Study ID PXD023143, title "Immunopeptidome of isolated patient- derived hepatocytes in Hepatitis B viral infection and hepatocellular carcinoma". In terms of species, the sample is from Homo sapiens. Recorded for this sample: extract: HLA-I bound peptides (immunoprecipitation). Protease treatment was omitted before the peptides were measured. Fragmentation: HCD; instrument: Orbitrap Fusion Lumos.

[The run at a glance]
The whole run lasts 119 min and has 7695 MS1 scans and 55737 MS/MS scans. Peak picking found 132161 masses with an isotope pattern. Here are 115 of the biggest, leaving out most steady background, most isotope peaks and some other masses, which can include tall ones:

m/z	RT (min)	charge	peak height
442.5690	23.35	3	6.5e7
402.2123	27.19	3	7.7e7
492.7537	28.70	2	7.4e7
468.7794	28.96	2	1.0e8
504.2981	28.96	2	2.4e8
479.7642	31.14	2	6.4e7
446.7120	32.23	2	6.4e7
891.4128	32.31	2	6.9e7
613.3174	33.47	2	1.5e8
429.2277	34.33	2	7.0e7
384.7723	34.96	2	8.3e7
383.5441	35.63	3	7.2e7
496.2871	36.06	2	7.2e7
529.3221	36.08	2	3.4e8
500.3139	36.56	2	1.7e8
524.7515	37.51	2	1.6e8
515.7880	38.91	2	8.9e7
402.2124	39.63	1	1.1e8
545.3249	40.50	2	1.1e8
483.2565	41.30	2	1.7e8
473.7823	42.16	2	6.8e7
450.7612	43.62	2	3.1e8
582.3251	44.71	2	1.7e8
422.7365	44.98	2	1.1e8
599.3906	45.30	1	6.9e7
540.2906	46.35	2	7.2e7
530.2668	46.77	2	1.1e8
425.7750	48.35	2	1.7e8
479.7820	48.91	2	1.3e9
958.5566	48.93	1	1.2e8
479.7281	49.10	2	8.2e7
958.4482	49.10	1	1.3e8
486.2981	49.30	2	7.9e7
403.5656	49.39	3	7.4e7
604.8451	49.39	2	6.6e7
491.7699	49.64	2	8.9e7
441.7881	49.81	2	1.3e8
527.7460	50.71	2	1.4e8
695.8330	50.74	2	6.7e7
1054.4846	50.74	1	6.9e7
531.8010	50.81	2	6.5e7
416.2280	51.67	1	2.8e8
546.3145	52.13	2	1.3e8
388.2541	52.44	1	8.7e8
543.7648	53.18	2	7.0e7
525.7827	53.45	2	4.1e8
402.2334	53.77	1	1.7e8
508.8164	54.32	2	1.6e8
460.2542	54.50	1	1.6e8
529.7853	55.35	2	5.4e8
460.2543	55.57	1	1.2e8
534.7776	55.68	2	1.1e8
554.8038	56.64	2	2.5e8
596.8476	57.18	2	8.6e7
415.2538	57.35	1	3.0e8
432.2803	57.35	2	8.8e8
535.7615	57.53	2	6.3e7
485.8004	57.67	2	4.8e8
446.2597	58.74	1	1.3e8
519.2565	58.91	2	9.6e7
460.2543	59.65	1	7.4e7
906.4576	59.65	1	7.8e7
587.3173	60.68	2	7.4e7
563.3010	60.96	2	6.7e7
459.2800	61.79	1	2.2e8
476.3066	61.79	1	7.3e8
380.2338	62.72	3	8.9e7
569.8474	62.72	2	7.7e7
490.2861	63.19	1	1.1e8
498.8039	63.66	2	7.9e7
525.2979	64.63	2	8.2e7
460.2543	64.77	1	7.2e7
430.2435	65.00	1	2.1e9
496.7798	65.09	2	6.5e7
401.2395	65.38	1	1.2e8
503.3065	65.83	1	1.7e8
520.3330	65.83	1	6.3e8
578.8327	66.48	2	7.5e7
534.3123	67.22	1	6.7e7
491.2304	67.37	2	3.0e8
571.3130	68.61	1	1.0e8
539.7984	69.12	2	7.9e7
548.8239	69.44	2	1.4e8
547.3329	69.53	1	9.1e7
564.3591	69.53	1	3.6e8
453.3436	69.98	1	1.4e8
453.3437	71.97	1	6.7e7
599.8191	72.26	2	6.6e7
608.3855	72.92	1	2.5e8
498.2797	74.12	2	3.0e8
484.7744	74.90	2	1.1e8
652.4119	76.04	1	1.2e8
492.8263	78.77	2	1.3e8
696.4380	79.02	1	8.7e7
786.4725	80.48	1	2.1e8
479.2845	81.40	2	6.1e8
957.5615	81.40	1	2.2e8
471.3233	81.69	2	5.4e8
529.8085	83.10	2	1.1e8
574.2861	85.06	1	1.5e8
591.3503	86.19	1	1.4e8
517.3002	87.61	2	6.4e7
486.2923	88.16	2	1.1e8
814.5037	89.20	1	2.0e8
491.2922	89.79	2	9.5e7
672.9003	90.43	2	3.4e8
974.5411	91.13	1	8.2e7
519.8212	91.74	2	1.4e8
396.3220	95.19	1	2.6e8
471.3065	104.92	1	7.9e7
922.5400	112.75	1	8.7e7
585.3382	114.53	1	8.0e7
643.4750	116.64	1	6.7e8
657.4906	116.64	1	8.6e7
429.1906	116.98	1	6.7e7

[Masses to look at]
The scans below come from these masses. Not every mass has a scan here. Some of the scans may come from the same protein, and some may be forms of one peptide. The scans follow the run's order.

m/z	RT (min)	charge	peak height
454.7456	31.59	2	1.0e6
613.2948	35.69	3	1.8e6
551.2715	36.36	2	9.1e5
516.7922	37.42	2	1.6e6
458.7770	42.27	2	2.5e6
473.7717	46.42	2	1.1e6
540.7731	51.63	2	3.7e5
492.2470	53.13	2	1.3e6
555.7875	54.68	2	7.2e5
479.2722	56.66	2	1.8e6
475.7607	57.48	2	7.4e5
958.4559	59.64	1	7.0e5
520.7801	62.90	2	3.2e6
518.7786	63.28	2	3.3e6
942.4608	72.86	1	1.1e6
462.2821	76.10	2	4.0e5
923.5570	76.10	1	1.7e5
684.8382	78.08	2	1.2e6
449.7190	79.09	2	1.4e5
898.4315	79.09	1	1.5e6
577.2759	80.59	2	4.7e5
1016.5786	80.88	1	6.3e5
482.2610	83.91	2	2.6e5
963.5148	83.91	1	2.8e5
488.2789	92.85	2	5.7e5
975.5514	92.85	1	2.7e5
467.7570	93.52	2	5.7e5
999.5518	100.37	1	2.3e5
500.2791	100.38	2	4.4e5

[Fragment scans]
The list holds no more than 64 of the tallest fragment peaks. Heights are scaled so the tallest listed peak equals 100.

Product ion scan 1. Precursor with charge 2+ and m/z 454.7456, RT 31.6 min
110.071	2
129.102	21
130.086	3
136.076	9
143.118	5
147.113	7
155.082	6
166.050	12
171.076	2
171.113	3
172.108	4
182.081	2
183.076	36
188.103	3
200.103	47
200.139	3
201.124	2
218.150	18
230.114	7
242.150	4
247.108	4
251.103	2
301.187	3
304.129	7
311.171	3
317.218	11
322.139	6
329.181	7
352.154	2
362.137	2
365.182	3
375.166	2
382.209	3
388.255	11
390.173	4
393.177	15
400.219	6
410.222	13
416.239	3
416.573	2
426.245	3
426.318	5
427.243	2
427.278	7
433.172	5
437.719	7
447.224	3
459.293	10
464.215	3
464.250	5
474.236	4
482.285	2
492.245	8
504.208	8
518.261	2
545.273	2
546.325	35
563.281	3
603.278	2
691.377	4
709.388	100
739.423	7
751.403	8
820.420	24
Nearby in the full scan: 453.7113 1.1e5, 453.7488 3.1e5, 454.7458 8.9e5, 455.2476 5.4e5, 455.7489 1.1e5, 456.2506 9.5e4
Labelled peaks: [(147.113, "y1"), (218.150, "y2"), (317.218, "y3"), (388.255, "y4"), (459.293, "y5"), (546.325, "y6"), (709.388, "y7"), (200.103, "b2"), (129.102, "y1-H2O"), (130.086, "y1-NH3"), (200.139, "y2-H2O"), (201.124, "y2-NH3"), (691.377, "y7-H2O"), (820.420, "y8-NH3"), (410.222, "y8-H2O 2+"), (183.076, "b2-NH3"), (433.172, "b4-NH3"), (504.208, "b5-NH3"), (172.108, "a2"), (143.118, "AV-CO internal"), (171.113, "AV internal"), (230.114, "SAA internal"), (242.150, "AAV internal"), (251.103, "YS internal"), (304.129, "YSA-H2O internal"), (322.139, "YSA internal"), (329.181, "SAAV internal"), (393.177, "YSAA internal"), (136.076, "imm Y")]
Peptide call: AQYSAAVAK
Est. probability: 0.99
Protein: Inter-alpha-trypsin inhibitor heavy chain H4 (ITIH4, Q14624)

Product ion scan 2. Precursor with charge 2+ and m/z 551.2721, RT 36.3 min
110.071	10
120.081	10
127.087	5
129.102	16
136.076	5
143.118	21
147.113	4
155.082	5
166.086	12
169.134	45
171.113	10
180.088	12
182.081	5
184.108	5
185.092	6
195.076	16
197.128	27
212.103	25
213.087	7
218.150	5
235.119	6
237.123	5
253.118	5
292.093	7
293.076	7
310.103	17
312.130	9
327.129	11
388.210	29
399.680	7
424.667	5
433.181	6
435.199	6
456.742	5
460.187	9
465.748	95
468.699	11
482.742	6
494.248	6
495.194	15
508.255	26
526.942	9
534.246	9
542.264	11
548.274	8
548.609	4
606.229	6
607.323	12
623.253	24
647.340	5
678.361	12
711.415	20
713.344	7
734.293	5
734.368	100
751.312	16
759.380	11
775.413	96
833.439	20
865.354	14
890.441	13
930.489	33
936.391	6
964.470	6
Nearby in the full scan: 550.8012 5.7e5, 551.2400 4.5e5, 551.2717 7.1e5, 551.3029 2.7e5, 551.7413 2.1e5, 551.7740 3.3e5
Labelled peaks: [(508.255, "y4"), (607.323, "y5"), (678.361, "y6"), (775.413, "y7"), (388.210, "y7 2+"), (890.441, "y8"), (494.248, "y9 2+"), (212.103, "b2"), (327.129, "b3"), (711.415, "y7-CH4SO"), (195.076, "b2-NH3"), (310.103, "b3-NH3"), (184.108, "a2"), (542.264, "p-H2O 2+")]
Peptide call: NPDPAVSRVM[+15.9949]
Est. probability: 0.99
Protein: Inter-alpha-trypsin inhibitor heavy chain H4 (ITIH4, Q14624)

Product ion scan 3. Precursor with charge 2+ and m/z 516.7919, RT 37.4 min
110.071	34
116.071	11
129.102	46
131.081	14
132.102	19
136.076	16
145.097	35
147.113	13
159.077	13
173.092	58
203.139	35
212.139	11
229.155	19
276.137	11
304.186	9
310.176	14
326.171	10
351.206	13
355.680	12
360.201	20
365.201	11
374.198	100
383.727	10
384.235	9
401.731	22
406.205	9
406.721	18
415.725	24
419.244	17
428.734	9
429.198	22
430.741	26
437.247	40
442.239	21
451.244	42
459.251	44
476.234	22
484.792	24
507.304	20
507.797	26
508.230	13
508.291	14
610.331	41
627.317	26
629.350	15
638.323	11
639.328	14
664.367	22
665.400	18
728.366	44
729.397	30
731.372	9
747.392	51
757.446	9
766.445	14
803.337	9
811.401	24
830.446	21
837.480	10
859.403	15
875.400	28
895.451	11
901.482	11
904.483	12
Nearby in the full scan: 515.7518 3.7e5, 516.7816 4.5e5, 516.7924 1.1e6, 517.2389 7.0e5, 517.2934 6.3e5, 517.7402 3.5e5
Labelled peaks: [(132.102, "y1"), (203.139, "y2"), (304.186, "y3"), (629.350, "y6"), (757.446, "y7"), (904.483, "y8"), (276.137, "b2"), (729.397, "b6"), (365.201, "b6 2+"), (830.446, "b7"), (415.725, "b7 2+"), (901.482, "b8"), (451.244, "b8 2+"), (212.139, "b2-CH4SO"), (665.400, "b6-CH4SO"), (766.445, "b7-CH4SO"), (406.721, "b7-H2O 2+"), (837.480, "b8-CH4SO"), (442.239, "b8-H2O 2+"), (484.792, "p-CH4SO 2+"), (326.171, "PEV internal")]
Peptide call: KM[+15.9949]KPEVTAL
Est. probability: 0.99
Protein: Ethanolamine kinase 1 (ETNK1, Q9HBU6)

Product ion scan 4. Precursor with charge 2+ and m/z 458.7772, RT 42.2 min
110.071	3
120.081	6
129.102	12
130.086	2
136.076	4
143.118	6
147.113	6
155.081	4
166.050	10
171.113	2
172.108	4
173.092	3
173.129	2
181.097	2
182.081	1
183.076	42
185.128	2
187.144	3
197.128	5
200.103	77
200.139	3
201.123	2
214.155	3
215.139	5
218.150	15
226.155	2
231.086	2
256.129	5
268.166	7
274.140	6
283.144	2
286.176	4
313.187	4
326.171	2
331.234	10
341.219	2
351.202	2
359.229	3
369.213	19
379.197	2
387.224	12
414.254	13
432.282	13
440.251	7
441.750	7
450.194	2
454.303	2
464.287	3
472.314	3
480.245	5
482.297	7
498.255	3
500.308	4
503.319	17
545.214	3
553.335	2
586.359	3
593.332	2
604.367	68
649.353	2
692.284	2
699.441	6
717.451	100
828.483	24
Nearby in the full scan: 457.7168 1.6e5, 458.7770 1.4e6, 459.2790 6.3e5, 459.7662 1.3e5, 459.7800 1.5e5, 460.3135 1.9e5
Labelled peaks: [(147.113, "y1"), (218.150, "y2"), (331.234, "y3"), (432.282, "y4"), (503.319, "y5"), (604.367, "y6"), (717.451, "y7"), (359.229, "y7 2+"), (200.103, "b2"), (313.187, "b3"), (129.102, "y1-H2O"), (130.086, "y1-NH3"), (200.139, "y2-H2O"), (201.123, "y2-NH3"), (586.359, "y6-H2O"), (699.441, "y7-H2O"), (828.483, "y8-NH3"), (414.254, "y8-H2O 2+"), (183.076, "b2-NH3"), (172.108, "a2"), (155.081, "TA-H2O internal"), (173.092, "TA internal"), (185.128, "IA internal"), (187.144, "IT-CO internal"), (197.128, "IT-H2O internal"), (215.139, "IT internal"), (256.129, "TAT-H2O internal"), (268.166, "ITA-H2O internal"), (274.140, "TAT internal"), (286.176, "ITA internal"), (387.224, "ITAT internal")]
Peptide call: AQITATIAK
Est. probability: 0.99
Protein: Mitogen-activated protein kinase kinase kinase kinase 3 (MAP4K3, Q8IVH8)

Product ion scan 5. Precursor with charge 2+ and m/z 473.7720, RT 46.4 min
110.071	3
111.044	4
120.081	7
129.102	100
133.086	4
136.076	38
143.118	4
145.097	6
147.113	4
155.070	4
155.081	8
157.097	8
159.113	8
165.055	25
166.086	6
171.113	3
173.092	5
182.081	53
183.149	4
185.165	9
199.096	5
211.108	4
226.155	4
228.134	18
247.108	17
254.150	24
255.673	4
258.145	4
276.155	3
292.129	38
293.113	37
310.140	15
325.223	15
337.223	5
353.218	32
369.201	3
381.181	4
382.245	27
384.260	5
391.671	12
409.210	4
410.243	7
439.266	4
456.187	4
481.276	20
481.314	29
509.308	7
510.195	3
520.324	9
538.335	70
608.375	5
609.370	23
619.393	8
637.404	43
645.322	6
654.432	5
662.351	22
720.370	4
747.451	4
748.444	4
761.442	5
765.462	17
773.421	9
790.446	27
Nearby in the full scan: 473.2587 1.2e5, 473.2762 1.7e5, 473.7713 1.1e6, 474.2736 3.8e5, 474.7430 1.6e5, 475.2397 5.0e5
Labelled peaks: [(182.081, "y1"), (310.140, "y2"), (409.210, "y3"), (662.351, "y6"), (790.446, "y7"), (157.097, "b2"), (382.245, "b4"), (439.266, "b5"), (538.335, "b6"), (637.404, "b7"), (765.462, "b8"), (292.129, "y2-H2O"), (293.113, "y2-NH3"), (645.322, "y6-NH3"), (773.421, "y7-NH3"), (520.324, "b6-H2O"), (619.393, "b7-H2O"), (747.451, "b8-H2O"), (129.102, "a2"), (155.081, "PG internal"), (226.155, "KP internal"), (228.134, "VQ internal"), (254.150, "PGV internal"), (325.223, "VKP internal"), (353.218, "PGVV internal"), (481.276, "PGVVQ internal"), (136.076, "imm Y")]
Peptide call: GVKPGVVQY
Est. probability: 0.99
Protein: CAP-Gly domain-containing linker protein 2 (CLIP2, Q9UDT6)

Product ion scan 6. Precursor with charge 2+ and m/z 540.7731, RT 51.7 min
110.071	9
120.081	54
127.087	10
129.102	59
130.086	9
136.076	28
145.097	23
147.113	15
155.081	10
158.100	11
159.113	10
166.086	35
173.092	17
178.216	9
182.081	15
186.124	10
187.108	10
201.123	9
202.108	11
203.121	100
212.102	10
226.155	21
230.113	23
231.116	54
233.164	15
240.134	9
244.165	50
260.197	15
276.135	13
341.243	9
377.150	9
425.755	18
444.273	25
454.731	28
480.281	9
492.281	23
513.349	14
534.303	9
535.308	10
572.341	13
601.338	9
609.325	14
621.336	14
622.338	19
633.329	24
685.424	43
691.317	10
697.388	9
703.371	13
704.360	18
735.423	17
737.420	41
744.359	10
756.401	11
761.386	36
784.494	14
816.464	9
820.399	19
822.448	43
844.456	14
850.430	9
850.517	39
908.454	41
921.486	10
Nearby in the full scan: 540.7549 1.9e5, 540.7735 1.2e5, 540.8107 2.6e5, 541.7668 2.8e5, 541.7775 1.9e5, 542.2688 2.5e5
Labelled peaks: [(147.113, "y1"), (244.165, "y2"), (633.329, "y5"), (761.386, "y6"), (908.454, "y7"), (454.731, "y7 2+"), (173.092, "b2"), (129.102, "y1-H2O"), (130.086, "y1-NH3"), (226.155, "y2-H2O"), (697.388, "y6-CH4SO"), (744.359, "y6-NH3"), (844.456, "y7-CH4SO"), (155.081, "b2-H2O"), (145.097, "a2"), (120.081, "imm F")]
Peptide call: ATFQM[+15.9949]ELPK
Est. probability: 0.99
Protein: Inter-alpha-trypsin inhibitor heavy chain H4 (ITIH4, Q14624)
Probably mixed in: MVIKEKSVF, charge 2, m/z 540.81; its peaks: y1 166.086, b2 231.116, y4 480.281, b5 601.338, y5 609.325, y6 737.420, b7 816.464

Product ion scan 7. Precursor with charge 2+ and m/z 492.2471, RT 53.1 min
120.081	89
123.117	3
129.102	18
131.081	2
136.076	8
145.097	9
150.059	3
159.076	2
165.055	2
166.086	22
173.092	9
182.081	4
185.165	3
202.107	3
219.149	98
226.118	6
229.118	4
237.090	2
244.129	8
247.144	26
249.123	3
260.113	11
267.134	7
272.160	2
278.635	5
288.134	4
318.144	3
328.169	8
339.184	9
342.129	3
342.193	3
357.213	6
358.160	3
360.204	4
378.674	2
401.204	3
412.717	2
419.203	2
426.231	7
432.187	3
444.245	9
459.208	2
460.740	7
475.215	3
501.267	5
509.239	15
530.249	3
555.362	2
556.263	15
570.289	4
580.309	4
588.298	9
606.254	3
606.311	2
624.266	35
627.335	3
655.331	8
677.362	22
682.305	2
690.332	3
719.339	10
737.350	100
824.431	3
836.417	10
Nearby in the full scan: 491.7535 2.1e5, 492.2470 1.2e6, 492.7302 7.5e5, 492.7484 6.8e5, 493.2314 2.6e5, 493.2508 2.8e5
Labelled peaks: [(150.059, "y1"), (237.090, "y2"), (509.239, "y5"), (624.266, "y6"), (737.350, "y7"), (836.417, "y8"), (247.144, "b2"), (606.254, "y6-H2O"), (719.339, "y7-H2O"), (219.149, "a2"), (229.118, "ID internal"), (244.129, "DK internal"), (357.213, "IDK internal"), (444.245, "IDKS internal"), (120.081, "imm F")]
Peptide call: FVIDKSGSM
Est. probability: 0.99
Protein: Inter-alpha-trypsin inhibitor heavy chain H4 (ITIH4, Q14624)

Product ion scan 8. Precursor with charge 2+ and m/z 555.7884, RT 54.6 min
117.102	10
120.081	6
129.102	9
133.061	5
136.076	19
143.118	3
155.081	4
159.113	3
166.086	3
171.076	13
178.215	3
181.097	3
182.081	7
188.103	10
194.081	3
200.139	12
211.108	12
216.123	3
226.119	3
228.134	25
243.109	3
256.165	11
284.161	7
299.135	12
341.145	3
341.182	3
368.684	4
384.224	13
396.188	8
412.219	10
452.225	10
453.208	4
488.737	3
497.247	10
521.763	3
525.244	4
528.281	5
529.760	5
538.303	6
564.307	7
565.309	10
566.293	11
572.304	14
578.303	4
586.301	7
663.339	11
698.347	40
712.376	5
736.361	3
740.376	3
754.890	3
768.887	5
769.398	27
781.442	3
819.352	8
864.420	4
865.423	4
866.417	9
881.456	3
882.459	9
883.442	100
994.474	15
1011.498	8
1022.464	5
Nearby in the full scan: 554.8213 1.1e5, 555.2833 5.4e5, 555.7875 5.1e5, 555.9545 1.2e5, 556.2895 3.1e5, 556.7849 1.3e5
Labelled peaks: [(182.081, "y1"), (452.225, "y3"), (565.309, "y4"), (712.376, "y5"), (769.398, "y6"), (883.442, "y7"), (1011.498, "y8"), (228.134, "b2"), (866.417, "y7-NH3"), (994.474, "y8-NH3"), (211.108, "b2-NH3"), (200.139, "a2"), (243.109, "QN internal"), (120.081, "imm F"), (136.076, "imm Y")]
Peptide call: VQNGFIRNY
Est. probability: 0.99
Protein: Interleukin-6 receptor subunit beta (IL6ST, P40189)

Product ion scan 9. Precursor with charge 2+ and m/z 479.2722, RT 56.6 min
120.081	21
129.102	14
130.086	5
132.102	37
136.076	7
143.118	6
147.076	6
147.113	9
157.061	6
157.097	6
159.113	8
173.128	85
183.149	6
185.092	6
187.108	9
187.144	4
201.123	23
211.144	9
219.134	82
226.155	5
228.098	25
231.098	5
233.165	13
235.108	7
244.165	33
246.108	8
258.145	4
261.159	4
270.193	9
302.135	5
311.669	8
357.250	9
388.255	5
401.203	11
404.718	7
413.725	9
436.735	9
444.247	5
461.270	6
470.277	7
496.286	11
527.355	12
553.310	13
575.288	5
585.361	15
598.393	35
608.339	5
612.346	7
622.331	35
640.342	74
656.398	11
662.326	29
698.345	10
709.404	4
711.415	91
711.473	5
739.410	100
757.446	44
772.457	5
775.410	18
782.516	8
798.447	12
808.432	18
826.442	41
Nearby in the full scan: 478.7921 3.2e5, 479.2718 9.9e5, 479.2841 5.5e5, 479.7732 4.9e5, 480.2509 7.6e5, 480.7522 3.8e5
Labelled peaks: [(132.102, "y1"), (219.134, "y2"), (270.193, "b2"), (496.286, "b4"), (553.310, "b5"), (640.342, "b6"), (739.410, "b7"), (826.442, "b8"), (413.725, "b8 2+"), (201.123, "y2-H2O"), (444.247, "y5-H2O"), (622.331, "b6-H2O"), (311.669, "b6-H2O 2+"), (808.432, "b8-H2O"), (404.718, "b8-H2O 2+"), (612.346, "a6"), (711.415, "a7"), (798.447, "a8"), (159.113, "SV-CO internal"), (183.149, "LP-CO internal"), (187.108, "SV internal"), (211.144, "LP internal")]
Peptide call: RLPEGSVSL
Est. probability: 0.95
Protein: Inter-alpha-trypsin inhibitor heavy chain H4 (ITIH4, Q14624)

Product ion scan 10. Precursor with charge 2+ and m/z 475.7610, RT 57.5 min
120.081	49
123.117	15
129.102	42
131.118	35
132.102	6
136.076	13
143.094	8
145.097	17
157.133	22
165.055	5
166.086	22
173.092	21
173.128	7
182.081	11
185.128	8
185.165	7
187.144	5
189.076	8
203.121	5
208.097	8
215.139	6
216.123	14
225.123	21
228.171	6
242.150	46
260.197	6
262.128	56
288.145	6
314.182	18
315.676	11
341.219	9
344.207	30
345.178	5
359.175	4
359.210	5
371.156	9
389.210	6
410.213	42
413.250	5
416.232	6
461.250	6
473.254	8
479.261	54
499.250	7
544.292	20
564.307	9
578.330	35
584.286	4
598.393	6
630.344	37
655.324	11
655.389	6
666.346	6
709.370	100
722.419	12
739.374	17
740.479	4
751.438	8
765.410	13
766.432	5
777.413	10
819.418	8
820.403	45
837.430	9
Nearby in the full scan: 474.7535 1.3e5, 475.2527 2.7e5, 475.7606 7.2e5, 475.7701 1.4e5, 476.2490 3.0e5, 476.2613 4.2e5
Labelled peaks: [(166.086, "y1"), (479.261, "y5"), (578.330, "y6"), (709.370, "y7"), (837.430, "y8"), (242.150, "b2"), (820.403, "y8-NH3"), (225.123, "b2-NH3"), (314.182, "KGGA internal"), (359.175, "QMV internal"), (359.210, "MVK internal"), (416.232, "MVKG internal"), (120.081, "imm F")]
Peptide call: IQMVKGGAF
Est. probability: 0.99
Protein: EH domain-containing protein 3 (EHD3, Q9NZN3)

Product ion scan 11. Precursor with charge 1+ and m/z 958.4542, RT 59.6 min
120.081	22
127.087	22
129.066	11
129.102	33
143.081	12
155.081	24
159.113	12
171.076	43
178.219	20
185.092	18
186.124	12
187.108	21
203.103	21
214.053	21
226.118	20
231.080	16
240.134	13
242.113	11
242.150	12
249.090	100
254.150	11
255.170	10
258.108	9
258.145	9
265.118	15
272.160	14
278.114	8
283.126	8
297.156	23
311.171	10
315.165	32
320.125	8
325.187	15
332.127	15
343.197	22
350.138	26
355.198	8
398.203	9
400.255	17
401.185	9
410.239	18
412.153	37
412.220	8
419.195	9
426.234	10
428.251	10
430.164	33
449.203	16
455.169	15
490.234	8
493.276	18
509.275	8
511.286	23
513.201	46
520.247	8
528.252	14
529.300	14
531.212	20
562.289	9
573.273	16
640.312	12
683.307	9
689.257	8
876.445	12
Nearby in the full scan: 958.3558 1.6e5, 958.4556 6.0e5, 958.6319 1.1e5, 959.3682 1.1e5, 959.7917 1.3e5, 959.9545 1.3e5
Labelled peaks: [(283.126, "y2"), (430.164, "y3"), (531.212, "y4"), (187.108, "b2"), (258.145, "b3"), (315.165, "b4"), (428.251, "b5"), (529.300, "b6"), (265.118, "y2-H2O"), (412.153, "y3-H2O"), (513.201, "y4-H2O"), (683.307, "y6-H2O"), (297.156, "b4-H2O"), (410.239, "b5-H2O"), (511.286, "b6-H2O"), (159.113, "a2"), (400.255, "a5"), (242.150, "AGL internal"), (254.150, "GLT-H2O internal"), (272.160, "GLT internal"), (332.127, "TM[+15.9949]T-H2O internal"), (343.197, "AGLT internal"), (350.138, "TM[+15.9949]T internal"), (419.195, "GLTM[+15.9949] internal")]
Peptide call: SVAGLTM[+15.9949]TY
Est. probability: 0.99
Protein: Solute carrier organic anion transporter family member 1B1 (SLCO1B1, Q9Y6L6)

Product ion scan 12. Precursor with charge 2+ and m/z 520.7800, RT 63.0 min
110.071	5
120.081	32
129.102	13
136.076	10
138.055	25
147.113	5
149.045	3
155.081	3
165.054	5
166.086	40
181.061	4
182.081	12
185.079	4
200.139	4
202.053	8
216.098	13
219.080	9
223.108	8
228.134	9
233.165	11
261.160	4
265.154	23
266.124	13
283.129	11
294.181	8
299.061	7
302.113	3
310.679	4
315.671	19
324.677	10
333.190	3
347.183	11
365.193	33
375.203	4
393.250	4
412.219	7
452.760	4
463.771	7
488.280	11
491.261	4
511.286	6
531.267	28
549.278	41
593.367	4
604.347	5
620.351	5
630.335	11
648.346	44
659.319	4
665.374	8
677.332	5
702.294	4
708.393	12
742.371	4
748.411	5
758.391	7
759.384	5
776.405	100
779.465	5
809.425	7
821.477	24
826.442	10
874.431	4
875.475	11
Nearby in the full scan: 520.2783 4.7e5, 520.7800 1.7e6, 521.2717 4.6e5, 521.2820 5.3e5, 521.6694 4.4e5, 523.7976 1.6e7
Labelled peaks: [(166.086, "y1"), (265.154, "y2"), (266.124, "b2"), (365.193, "b3"), (549.278, "b5"), (648.346, "b6"), (324.677, "b6 2+"), (776.405, "b7"), (875.475, "b8"), (375.203, "y3-H2O"), (347.183, "b3-H2O"), (531.267, "b5-H2O"), (630.335, "b6-H2O"), (315.671, "b6-H2O 2+"), (758.391, "b7-H2O"), (759.384, "b7-NH3"), (620.351, "a6"), (748.411, "a7"), (200.139, "QV-CO internal"), (228.134, "QV internal"), (412.219, "QVPS internal"), (511.286, "PSVQV internal"), (110.071, "imm H"), (120.081, "imm F")]
Peptide call: HQVPSVQVF
Est. probability: 0.99
Protein: Interleukin-6 receptor subunit beta (IL6ST, P40189)

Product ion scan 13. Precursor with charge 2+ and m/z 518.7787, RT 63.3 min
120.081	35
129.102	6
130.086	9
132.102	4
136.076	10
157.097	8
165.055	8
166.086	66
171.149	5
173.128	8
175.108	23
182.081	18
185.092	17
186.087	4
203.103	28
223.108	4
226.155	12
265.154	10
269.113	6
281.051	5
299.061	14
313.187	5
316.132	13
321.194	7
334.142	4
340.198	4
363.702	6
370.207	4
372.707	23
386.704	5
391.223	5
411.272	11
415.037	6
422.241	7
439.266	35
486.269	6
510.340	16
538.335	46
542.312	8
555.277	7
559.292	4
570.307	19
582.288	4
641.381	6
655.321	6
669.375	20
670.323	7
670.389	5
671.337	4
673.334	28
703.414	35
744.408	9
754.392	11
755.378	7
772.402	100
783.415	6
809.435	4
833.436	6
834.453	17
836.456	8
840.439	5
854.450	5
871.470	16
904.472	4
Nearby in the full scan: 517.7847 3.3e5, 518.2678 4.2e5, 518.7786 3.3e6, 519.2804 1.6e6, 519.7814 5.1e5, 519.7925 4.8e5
Labelled peaks: [(166.086, "y1"), (265.154, "y2"), (703.414, "y6"), (834.453, "y7"), (203.103, "b2"), (334.142, "b3"), (559.292, "b5"), (673.334, "b6"), (772.402, "b7"), (386.704, "b7 2+"), (871.470, "b8"), (185.092, "b2-H2O"), (316.132, "b3-H2O"), (655.321, "b6-H2O"), (754.392, "b7-H2O"), (755.378, "b7-NH3"), (854.450, "b8-NH3"), (175.108, "a2"), (744.408, "a7"), (226.155, "PK internal"), (313.187, "NVV internal"), (340.198, "PKN internal"), (439.266, "PKNV internal"), (538.335, "PKNVV internal"), (120.081, "imm F")]
Peptide call: TTMPKNVVF
Est. probability: 0.99
Protein: Inter-alpha-trypsin inhibitor heavy chain H4 (ITIH4, Q14624)

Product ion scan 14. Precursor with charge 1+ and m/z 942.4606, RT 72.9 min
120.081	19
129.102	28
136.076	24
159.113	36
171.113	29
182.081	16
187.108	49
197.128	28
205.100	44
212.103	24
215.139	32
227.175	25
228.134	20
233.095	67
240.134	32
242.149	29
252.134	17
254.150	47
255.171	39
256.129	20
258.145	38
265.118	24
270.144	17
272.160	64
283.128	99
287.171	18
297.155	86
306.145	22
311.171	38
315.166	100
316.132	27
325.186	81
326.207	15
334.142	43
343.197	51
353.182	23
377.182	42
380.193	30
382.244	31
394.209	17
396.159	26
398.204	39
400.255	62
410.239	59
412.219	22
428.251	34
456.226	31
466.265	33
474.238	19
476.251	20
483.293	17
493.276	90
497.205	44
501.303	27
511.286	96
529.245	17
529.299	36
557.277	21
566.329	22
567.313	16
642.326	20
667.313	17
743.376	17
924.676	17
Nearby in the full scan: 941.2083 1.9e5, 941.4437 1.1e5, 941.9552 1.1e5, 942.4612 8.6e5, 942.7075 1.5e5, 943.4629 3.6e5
Relative to scan 11, this peptide measures about 15.99 Da lighter. Recurring here: that scan's b2, b3, b4, b5, b6 and y2.
Labelled peaks: [(182.081, "y1"), (283.128, "y2"), (187.108, "b2"), (258.145, "b3"), (315.166, "b4"), (428.251, "b5"), (529.299, "b6"), (265.118, "y2-H2O"), (396.159, "y3-H2O"), (497.205, "y4-H2O"), (667.313, "y6-H2O"), (297.155, "b4-H2O"), (410.239, "b5-H2O"), (511.286, "b6-H2O"), (642.326, "b7-H2O"), (743.376, "b8-H2O"), (159.113, "a2"), (287.171, "a4"), (400.255, "a5"), (501.303, "a6"), (228.134, "VAG internal"), (242.149, "AGL internal"), (254.150, "GLT-H2O internal"), (272.160, "GLT internal"), (316.132, "TMT-H2O internal"), (334.142, "TMT internal"), (343.197, "AGLT internal"), (136.076, "imm Y")]
Peptide call: SVAGLTMTY
Est. probability: 0.99
Protein: Solute carrier organic anion transporter family member 1B1 (SLCO1B1, Q9Y6L6)

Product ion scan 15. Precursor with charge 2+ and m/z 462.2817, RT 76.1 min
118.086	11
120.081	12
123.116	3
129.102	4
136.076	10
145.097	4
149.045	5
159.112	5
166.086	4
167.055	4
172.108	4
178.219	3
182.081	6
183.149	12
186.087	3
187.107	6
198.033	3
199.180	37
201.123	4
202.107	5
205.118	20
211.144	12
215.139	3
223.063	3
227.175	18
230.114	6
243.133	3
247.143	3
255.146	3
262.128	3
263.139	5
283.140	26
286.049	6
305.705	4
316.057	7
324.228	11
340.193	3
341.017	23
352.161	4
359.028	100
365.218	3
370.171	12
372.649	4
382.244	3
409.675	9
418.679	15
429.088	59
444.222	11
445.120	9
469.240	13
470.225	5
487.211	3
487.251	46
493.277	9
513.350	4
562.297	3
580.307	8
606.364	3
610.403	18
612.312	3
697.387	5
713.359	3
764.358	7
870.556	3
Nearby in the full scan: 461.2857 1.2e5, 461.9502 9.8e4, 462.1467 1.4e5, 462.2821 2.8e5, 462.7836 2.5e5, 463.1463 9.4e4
Labelled peaks: [(118.086, "y1"), (205.118, "y2"), (487.251, "y5"), (697.387, "y7"), (227.175, "b2"), (324.228, "b3"), (187.107, "y2-H2O"), (469.240, "y5-H2O"), (470.225, "y5-NH3"), (199.180, "a2"), (283.140, "PGQ internal"), (365.218, "PLPG internal"), (370.171, "PGQS internal"), (493.277, "PLPGQ internal"), (580.307, "PLPGQS internal")]
Peptide call: ILPLPGQSV
Est. probability: 0.99
Protein: Inter-alpha-trypsin inhibitor heavy chain H4 (ITIH4, Q14624)

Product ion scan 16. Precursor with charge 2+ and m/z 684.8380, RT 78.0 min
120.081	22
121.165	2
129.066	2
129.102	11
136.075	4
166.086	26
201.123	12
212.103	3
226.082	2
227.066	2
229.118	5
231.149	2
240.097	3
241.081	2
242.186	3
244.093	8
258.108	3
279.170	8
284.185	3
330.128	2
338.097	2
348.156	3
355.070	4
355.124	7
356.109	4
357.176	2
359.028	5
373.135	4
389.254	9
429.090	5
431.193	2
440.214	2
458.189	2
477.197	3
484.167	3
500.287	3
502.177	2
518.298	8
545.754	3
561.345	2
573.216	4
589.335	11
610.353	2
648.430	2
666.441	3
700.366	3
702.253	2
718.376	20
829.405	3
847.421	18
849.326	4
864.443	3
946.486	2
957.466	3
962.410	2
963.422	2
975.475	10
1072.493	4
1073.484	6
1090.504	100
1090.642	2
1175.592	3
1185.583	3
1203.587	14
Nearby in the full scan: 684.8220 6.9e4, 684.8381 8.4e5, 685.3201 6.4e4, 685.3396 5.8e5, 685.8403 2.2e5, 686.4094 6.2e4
Labelled peaks: [(166.086, "y1"), (279.170, "y2"), (242.186, "b2"), (389.254, "b3"), (518.298, "b4"), (589.335, "b5"), (718.376, "b6"), (847.421, "b7"), (975.475, "b8"), (1090.504, "b9"), (545.754, "b9 2+"), (1203.587, "b10"), (962.410, "y8-H2O"), (500.287, "b4-H2O"), (700.366, "b6-H2O"), (829.405, "b7-H2O"), (957.466, "b8-H2O"), (1072.493, "b9-H2O"), (1073.484, "b9-NH3"), (1185.583, "b10-H2O"), (1175.592, "a10"), (201.123, "DL-CO internal"), (229.118, "DL internal"), (240.097, "EQ-H2O internal"), (244.093, "QD internal"), (258.108, "EQ internal"), (330.128, "EAE internal"), (348.156, "FEA internal"), (355.124, "EQD-H2O internal"), (357.176, "QDL internal"), (373.135, "EQD internal"), (458.189, "AEEQ internal"), (477.197, "FEAE internal"), (502.177, "EEQD internal"), (120.081, "imm F")]
Peptide call: KLFEAEEQDLF
Est. probability: 0.99
Protein: EH domain-containing protein 3 (EHD3, Q9NZN3) (or a close relative)

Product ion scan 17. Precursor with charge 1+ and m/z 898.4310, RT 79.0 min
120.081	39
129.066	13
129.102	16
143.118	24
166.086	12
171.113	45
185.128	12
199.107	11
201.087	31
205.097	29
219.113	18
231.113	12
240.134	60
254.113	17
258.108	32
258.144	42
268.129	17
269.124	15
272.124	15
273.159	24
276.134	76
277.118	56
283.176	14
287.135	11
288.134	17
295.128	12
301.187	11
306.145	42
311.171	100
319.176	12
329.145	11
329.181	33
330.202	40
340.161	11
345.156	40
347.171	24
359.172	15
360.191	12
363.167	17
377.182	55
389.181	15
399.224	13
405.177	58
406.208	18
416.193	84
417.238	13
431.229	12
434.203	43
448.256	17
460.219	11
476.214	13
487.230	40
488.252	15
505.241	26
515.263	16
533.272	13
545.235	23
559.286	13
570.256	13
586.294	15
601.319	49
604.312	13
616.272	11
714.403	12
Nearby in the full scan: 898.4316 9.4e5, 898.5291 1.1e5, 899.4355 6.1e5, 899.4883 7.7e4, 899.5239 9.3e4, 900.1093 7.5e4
Labelled peaks: [(166.086, "y1"), (295.128, "y2"), (570.256, "y5"), (171.113, "b2"), (258.144, "b3"), (329.181, "b4"), (533.272, "b6"), (604.312, "b7"), (277.118, "y2-H2O"), (405.177, "y4-H2O"), (311.171, "b4-H2O"), (515.263, "b6-H2O"), (586.294, "b7-H2O"), (143.118, "a2"), (301.187, "a4"), (258.108, "GAE internal"), (276.134, "AFG internal"), (288.134, "SAF-H2O internal"), (306.145, "SAF internal"), (347.171, "AFGA internal"), (363.167, "SAFG internal"), (120.081, "imm F")]
Peptide call: AVSAFGAEF
Est. probability: 0.99
Protein: Selenoprotein F (SELENOF, O60613)

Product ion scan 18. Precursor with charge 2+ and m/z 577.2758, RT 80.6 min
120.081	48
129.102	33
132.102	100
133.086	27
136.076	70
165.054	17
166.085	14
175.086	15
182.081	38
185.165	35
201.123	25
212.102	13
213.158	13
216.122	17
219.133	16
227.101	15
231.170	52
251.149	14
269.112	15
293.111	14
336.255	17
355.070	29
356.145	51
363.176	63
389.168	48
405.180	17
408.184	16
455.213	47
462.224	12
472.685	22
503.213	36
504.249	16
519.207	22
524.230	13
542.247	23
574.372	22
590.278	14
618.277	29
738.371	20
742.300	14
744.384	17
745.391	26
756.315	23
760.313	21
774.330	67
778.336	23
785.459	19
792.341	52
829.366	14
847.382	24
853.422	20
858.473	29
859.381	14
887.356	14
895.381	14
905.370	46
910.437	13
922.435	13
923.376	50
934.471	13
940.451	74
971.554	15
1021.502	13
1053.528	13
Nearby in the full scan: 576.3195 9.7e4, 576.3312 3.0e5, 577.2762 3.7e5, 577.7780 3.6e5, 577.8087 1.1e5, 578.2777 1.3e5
Labelled peaks: [(132.102, "y1"), (231.170, "y2"), (519.207, "b4"), (618.277, "b5"), (792.341, "b7"), (923.376, "b8"), (213.158, "y2-H2O"), (774.330, "b7-H2O"), (905.370, "b8-H2O"), (590.278, "a5"), (895.381, "a8"), (356.145, "PEE internal"), (405.180, "VSSM internal"), (455.213, "PEEV internal"), (542.247, "PEEVS internal"), (136.076, "imm Y")]
Peptide call: YPEEVSSMVL
Est. probability: 0.98
Protein: Heat shock cognate 71 kDa protein (HSPA8, P11142)

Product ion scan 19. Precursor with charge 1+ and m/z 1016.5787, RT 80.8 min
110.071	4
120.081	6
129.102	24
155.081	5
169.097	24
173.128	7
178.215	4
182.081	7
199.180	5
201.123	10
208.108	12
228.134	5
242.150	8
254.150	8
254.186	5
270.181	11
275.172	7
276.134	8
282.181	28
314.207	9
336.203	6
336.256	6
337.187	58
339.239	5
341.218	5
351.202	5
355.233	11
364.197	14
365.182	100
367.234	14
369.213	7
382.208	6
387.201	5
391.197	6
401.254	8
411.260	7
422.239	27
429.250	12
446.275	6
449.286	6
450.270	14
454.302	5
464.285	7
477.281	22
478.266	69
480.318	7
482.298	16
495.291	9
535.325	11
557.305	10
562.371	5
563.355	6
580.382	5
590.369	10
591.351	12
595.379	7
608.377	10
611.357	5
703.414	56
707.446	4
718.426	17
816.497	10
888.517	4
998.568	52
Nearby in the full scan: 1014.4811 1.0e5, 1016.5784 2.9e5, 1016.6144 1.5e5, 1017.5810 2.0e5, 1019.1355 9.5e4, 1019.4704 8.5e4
Labelled peaks: [(182.081, "y1"), (888.517, "y8"), (382.208, "b4"), (495.291, "b5"), (608.377, "b6"), (391.197, "y3-H2O"), (364.197, "b4-H2O"), (365.182, "b4-NH3"), (477.281, "b5-H2O"), (478.266, "b5-NH3"), (590.369, "b6-H2O"), (591.351, "b6-NH3"), (718.426, "b7-H2O"), (580.382, "a6"), (998.568, "p-H2O"), (254.150, "PGV internal"), (270.181, "GVL internal"), (341.218, "IQV internal"), (355.233, "LIQ internal"), (367.234, "PGVL internal"), (454.302, "VLIQ internal"), (480.318, "PGVLI internal")]
Peptide call: QPGVLIQVY
Est. probability: 0.99
Protein: Heat shock cognate 71 kDa protein (HSPA8, P11142) (or a close relative)

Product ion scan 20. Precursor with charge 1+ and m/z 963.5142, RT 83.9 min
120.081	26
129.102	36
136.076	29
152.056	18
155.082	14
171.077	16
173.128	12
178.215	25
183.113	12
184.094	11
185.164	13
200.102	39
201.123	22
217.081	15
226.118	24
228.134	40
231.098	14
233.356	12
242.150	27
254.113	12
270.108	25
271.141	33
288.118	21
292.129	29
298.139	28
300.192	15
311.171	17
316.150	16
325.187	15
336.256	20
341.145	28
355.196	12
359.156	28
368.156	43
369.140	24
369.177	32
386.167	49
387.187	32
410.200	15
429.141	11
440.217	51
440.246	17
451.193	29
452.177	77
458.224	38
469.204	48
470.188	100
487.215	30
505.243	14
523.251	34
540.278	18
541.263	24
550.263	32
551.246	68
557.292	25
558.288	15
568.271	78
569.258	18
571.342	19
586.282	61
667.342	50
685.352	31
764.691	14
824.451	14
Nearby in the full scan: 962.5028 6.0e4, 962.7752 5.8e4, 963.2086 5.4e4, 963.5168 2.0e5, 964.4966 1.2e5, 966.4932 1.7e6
Labelled peaks: [(200.102, "b2"), (271.141, "b3"), (386.167, "b4"), (487.215, "b5"), (586.282, "b6"), (685.352, "b7"), (368.156, "b4-H2O"), (369.140, "b4-NH3"), (469.204, "b5-H2O"), (470.188, "b5-NH3"), (568.271, "b6-H2O"), (569.258, "b6-NH3"), (667.342, "b7-H2O"), (558.288, "a6"), (270.108, "ADT-H2O internal"), (288.118, "ADT internal"), (298.139, "DTV-H2O internal"), (300.192, "TVV internal"), (316.150, "DTV internal"), (359.156, "AADT internal"), (387.187, "ADTV internal"), (120.081, "imm F")]
Peptide call: QAADTVVIF
Est. probability: 0.99
Protein: SWI/SNF-related matrix-associated actin-dependent regulator of chromatin subfamily A member 2 (SMARCA2, P51531)

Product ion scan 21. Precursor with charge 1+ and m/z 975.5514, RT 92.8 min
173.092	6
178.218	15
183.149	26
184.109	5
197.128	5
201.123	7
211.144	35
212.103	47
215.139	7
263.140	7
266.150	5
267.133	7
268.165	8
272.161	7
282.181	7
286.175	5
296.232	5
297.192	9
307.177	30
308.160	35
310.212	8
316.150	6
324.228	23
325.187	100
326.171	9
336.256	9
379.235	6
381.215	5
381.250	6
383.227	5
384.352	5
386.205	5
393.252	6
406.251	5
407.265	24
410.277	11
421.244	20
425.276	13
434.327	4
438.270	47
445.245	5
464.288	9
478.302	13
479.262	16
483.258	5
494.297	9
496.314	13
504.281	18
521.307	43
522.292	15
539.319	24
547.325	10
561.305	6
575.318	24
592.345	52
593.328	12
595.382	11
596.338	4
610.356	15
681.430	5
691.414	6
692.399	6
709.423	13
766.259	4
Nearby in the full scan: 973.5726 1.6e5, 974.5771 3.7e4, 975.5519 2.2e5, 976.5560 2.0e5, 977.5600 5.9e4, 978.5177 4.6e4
Labelled peaks: [(267.133, "y2"), (212.103, "b2"), (325.187, "b3"), (438.270, "b4"), (539.319, "b5"), (610.356, "b6"), (709.423, "b7"), (421.244, "b4-NH3"), (521.307, "b5-H2O"), (522.292, "b5-NH3"), (592.345, "b6-H2O"), (593.328, "b6-NH3"), (691.414, "b7-H2O"), (692.399, "b7-NH3"), (184.109, "a2"), (297.192, "a3"), (410.277, "a4"), (681.430, "a7"), (173.092, "TA internal"), (183.149, "PL-CO internal"), (197.128, "LT-H2O internal"), (201.123, "VT internal"), (211.144, "PL internal"), (215.139, "LT internal"), (268.165, "LTA-H2O internal"), (272.161, "TAV internal"), (286.175, "LTA internal"), (324.228, "PLL internal"), (425.276, "PLLT internal"), (496.314, "PLLTA internal"), (595.382, "PLLTAV internal")]
Peptide call: NPLLTAVTF
Est. probability: 0.99
Protein: Inter-alpha-trypsin inhibitor heavy chain H4 (ITIH4, Q14624)

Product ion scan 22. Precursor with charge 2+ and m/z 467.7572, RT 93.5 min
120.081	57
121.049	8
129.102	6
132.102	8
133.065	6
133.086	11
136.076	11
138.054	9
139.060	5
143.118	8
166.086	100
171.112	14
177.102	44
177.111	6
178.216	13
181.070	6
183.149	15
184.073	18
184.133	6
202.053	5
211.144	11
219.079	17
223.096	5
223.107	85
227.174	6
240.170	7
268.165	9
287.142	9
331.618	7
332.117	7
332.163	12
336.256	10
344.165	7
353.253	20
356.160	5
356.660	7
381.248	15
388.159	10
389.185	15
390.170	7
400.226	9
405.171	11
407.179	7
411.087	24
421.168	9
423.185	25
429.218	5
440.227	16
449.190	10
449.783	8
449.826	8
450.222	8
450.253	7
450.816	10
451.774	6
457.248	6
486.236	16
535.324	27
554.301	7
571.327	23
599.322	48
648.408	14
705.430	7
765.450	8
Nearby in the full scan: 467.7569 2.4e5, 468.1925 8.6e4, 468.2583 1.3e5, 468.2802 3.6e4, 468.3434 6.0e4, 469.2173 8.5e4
Labelled peaks: [(166.086, "y1"), (223.107, "y2"), (219.079, "b2"), (332.163, "b3"), (389.185, "b4"), (486.236, "b5"), (599.322, "b6"), (268.165, "b3-CH4SO"), (535.324, "b6-CH4SO"), (648.408, "b7-CH4SO"), (705.430, "b8-CH4SO"), (571.327, "a6"), (381.248, "IGPI internal"), (120.081, "imm F")]
Peptide call: AM[+15.9949]IGPIIGF
Est. probability: 0.99
Protein: Solute carrier organic anion transporter family member 1B1 (SLCO1B1, Q9Y6L6)

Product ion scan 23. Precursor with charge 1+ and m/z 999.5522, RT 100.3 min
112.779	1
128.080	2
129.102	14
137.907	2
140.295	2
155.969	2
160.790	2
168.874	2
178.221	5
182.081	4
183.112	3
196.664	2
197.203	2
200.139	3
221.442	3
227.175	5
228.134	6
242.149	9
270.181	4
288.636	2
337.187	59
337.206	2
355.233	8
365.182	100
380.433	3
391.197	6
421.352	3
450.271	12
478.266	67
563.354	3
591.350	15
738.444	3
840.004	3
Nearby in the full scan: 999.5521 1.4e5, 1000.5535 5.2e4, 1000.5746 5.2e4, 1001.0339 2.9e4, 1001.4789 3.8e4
Compared with scan 19, this peptide measures about 17.03 Da lighter. The peaks in common include that scan's y1. Moved by the same mass: scan 19's b4 to 365.182, b5 to 478.266, b6 to 591.350.
Labelled peaks: [(182.081, "y1"), (365.182, "b4"), (478.266, "b5"), (591.350, "b6"), (391.197, "y3-H2O"), (337.187, "a4"), (450.271, "a5"), (563.354, "a6"), (200.139, "QV-CO internal"), (227.175, "LI internal"), (228.134, "QV internal"), (242.149, "IQ internal"), (270.181, "GVL internal"), (355.233, "LIQ internal")]
Peptide call: [-17.0265]-QPGVLIQVY
Est. probability: 0.98
Protein: Heat shock cognate 71 kDa protein (HSPA8, P11142) (or a close relative)

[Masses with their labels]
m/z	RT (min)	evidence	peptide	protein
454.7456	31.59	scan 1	AQYSAAVAK	ITIH4
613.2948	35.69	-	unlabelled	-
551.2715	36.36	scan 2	NPDPAVSRVM[+15.9949]	ITIH4
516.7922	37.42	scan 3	KM[+15.9949]KPEVTAL	ETNK1
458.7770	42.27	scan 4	AQITATIAK	MAP4K3
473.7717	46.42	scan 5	GVKPGVVQY	CLIP2
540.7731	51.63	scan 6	ATFQM[+15.9949]ELPK	ITIH4
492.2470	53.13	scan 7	FVIDKSGSM	ITIH4
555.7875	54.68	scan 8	VQNGFIRNY	IL6ST
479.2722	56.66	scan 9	RLPEGSVSL	ITIH4
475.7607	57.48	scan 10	IQMVKGGAF	EHD3
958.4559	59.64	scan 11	SVAGLTM[+15.9949]TY	SLCO1B1
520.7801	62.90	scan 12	HQVPSVQVF	IL6ST
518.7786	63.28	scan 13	TTMPKNVVF	ITIH4
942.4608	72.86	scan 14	SVAGLTMTY	SLCO1B1
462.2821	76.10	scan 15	ILPLPGQSV	ITIH4
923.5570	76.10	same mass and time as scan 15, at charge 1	ILPLPGQSV	ITIH4
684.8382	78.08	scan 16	KLFEAEEQDLF	EHD3 (or a close relative)
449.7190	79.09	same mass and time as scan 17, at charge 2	AVSAFGAEF	SELENOF
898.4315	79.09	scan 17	AVSAFGAEF	SELENOF
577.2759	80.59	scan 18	YPEEVSSMVL	HSPA8
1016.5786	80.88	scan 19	QPGVLIQVY	HSPA8 (or a close relative)
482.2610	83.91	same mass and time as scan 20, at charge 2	QAADTVVIF	SMARCA2
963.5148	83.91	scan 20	QAADTVVIF	SMARCA2
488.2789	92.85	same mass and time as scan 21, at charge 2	NPLLTAVTF	ITIH4
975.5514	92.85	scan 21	NPLLTAVTF	ITIH4
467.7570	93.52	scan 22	AM[+15.9949]IGPIIGF	SLCO1B1
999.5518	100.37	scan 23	[-17.0265]-QPGVLIQVY	HSPA8 (or a close relative)
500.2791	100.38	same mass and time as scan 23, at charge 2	[-17.0265]-QPGVLIQVY	HSPA8 (or a close relative)

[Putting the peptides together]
- Scans 1, 2, 6, 7, 9, 13, 15 and 21: 8 peptides of Inter-alpha-trypsin inhibitor heavy chain H4 (ITIH4, Q14624). These scans cover residues 67-75, 103-111, 269-285, 371-379, 459-467, 703-712 and 735-743 of its 930 residues.
- Scans 8 and 12: 2 peptides of Interleukin-6 receptor subunit beta (IL6ST, P40189). These scans cover residues 546-554 and 769-777 of its 918 residues.
- Scans 10 and 16: 2 peptides of EH domain-containing protein 3 (EHD3, Q9NZN3). These scans cover residues 269-279 and 406-414 of its 535 residues. 1 of the peptides could also come from a close relative.
- Scans 11, 14 and 22: 2 peptides of Solute carrier organic anion transporter family member 1B1 (SLCO1B1, Q9Y6L6). These scans cover residues 216-224 and 434-442 of its 691 residues.
- Scans 18, 19 and 23: 2 peptides of Heat shock cognate 71 kDa protein (HSPA8, P11142). These scans cover residues 115-124 and 435-443 of its 646 residues. 1 of the peptides could also come from a close relative.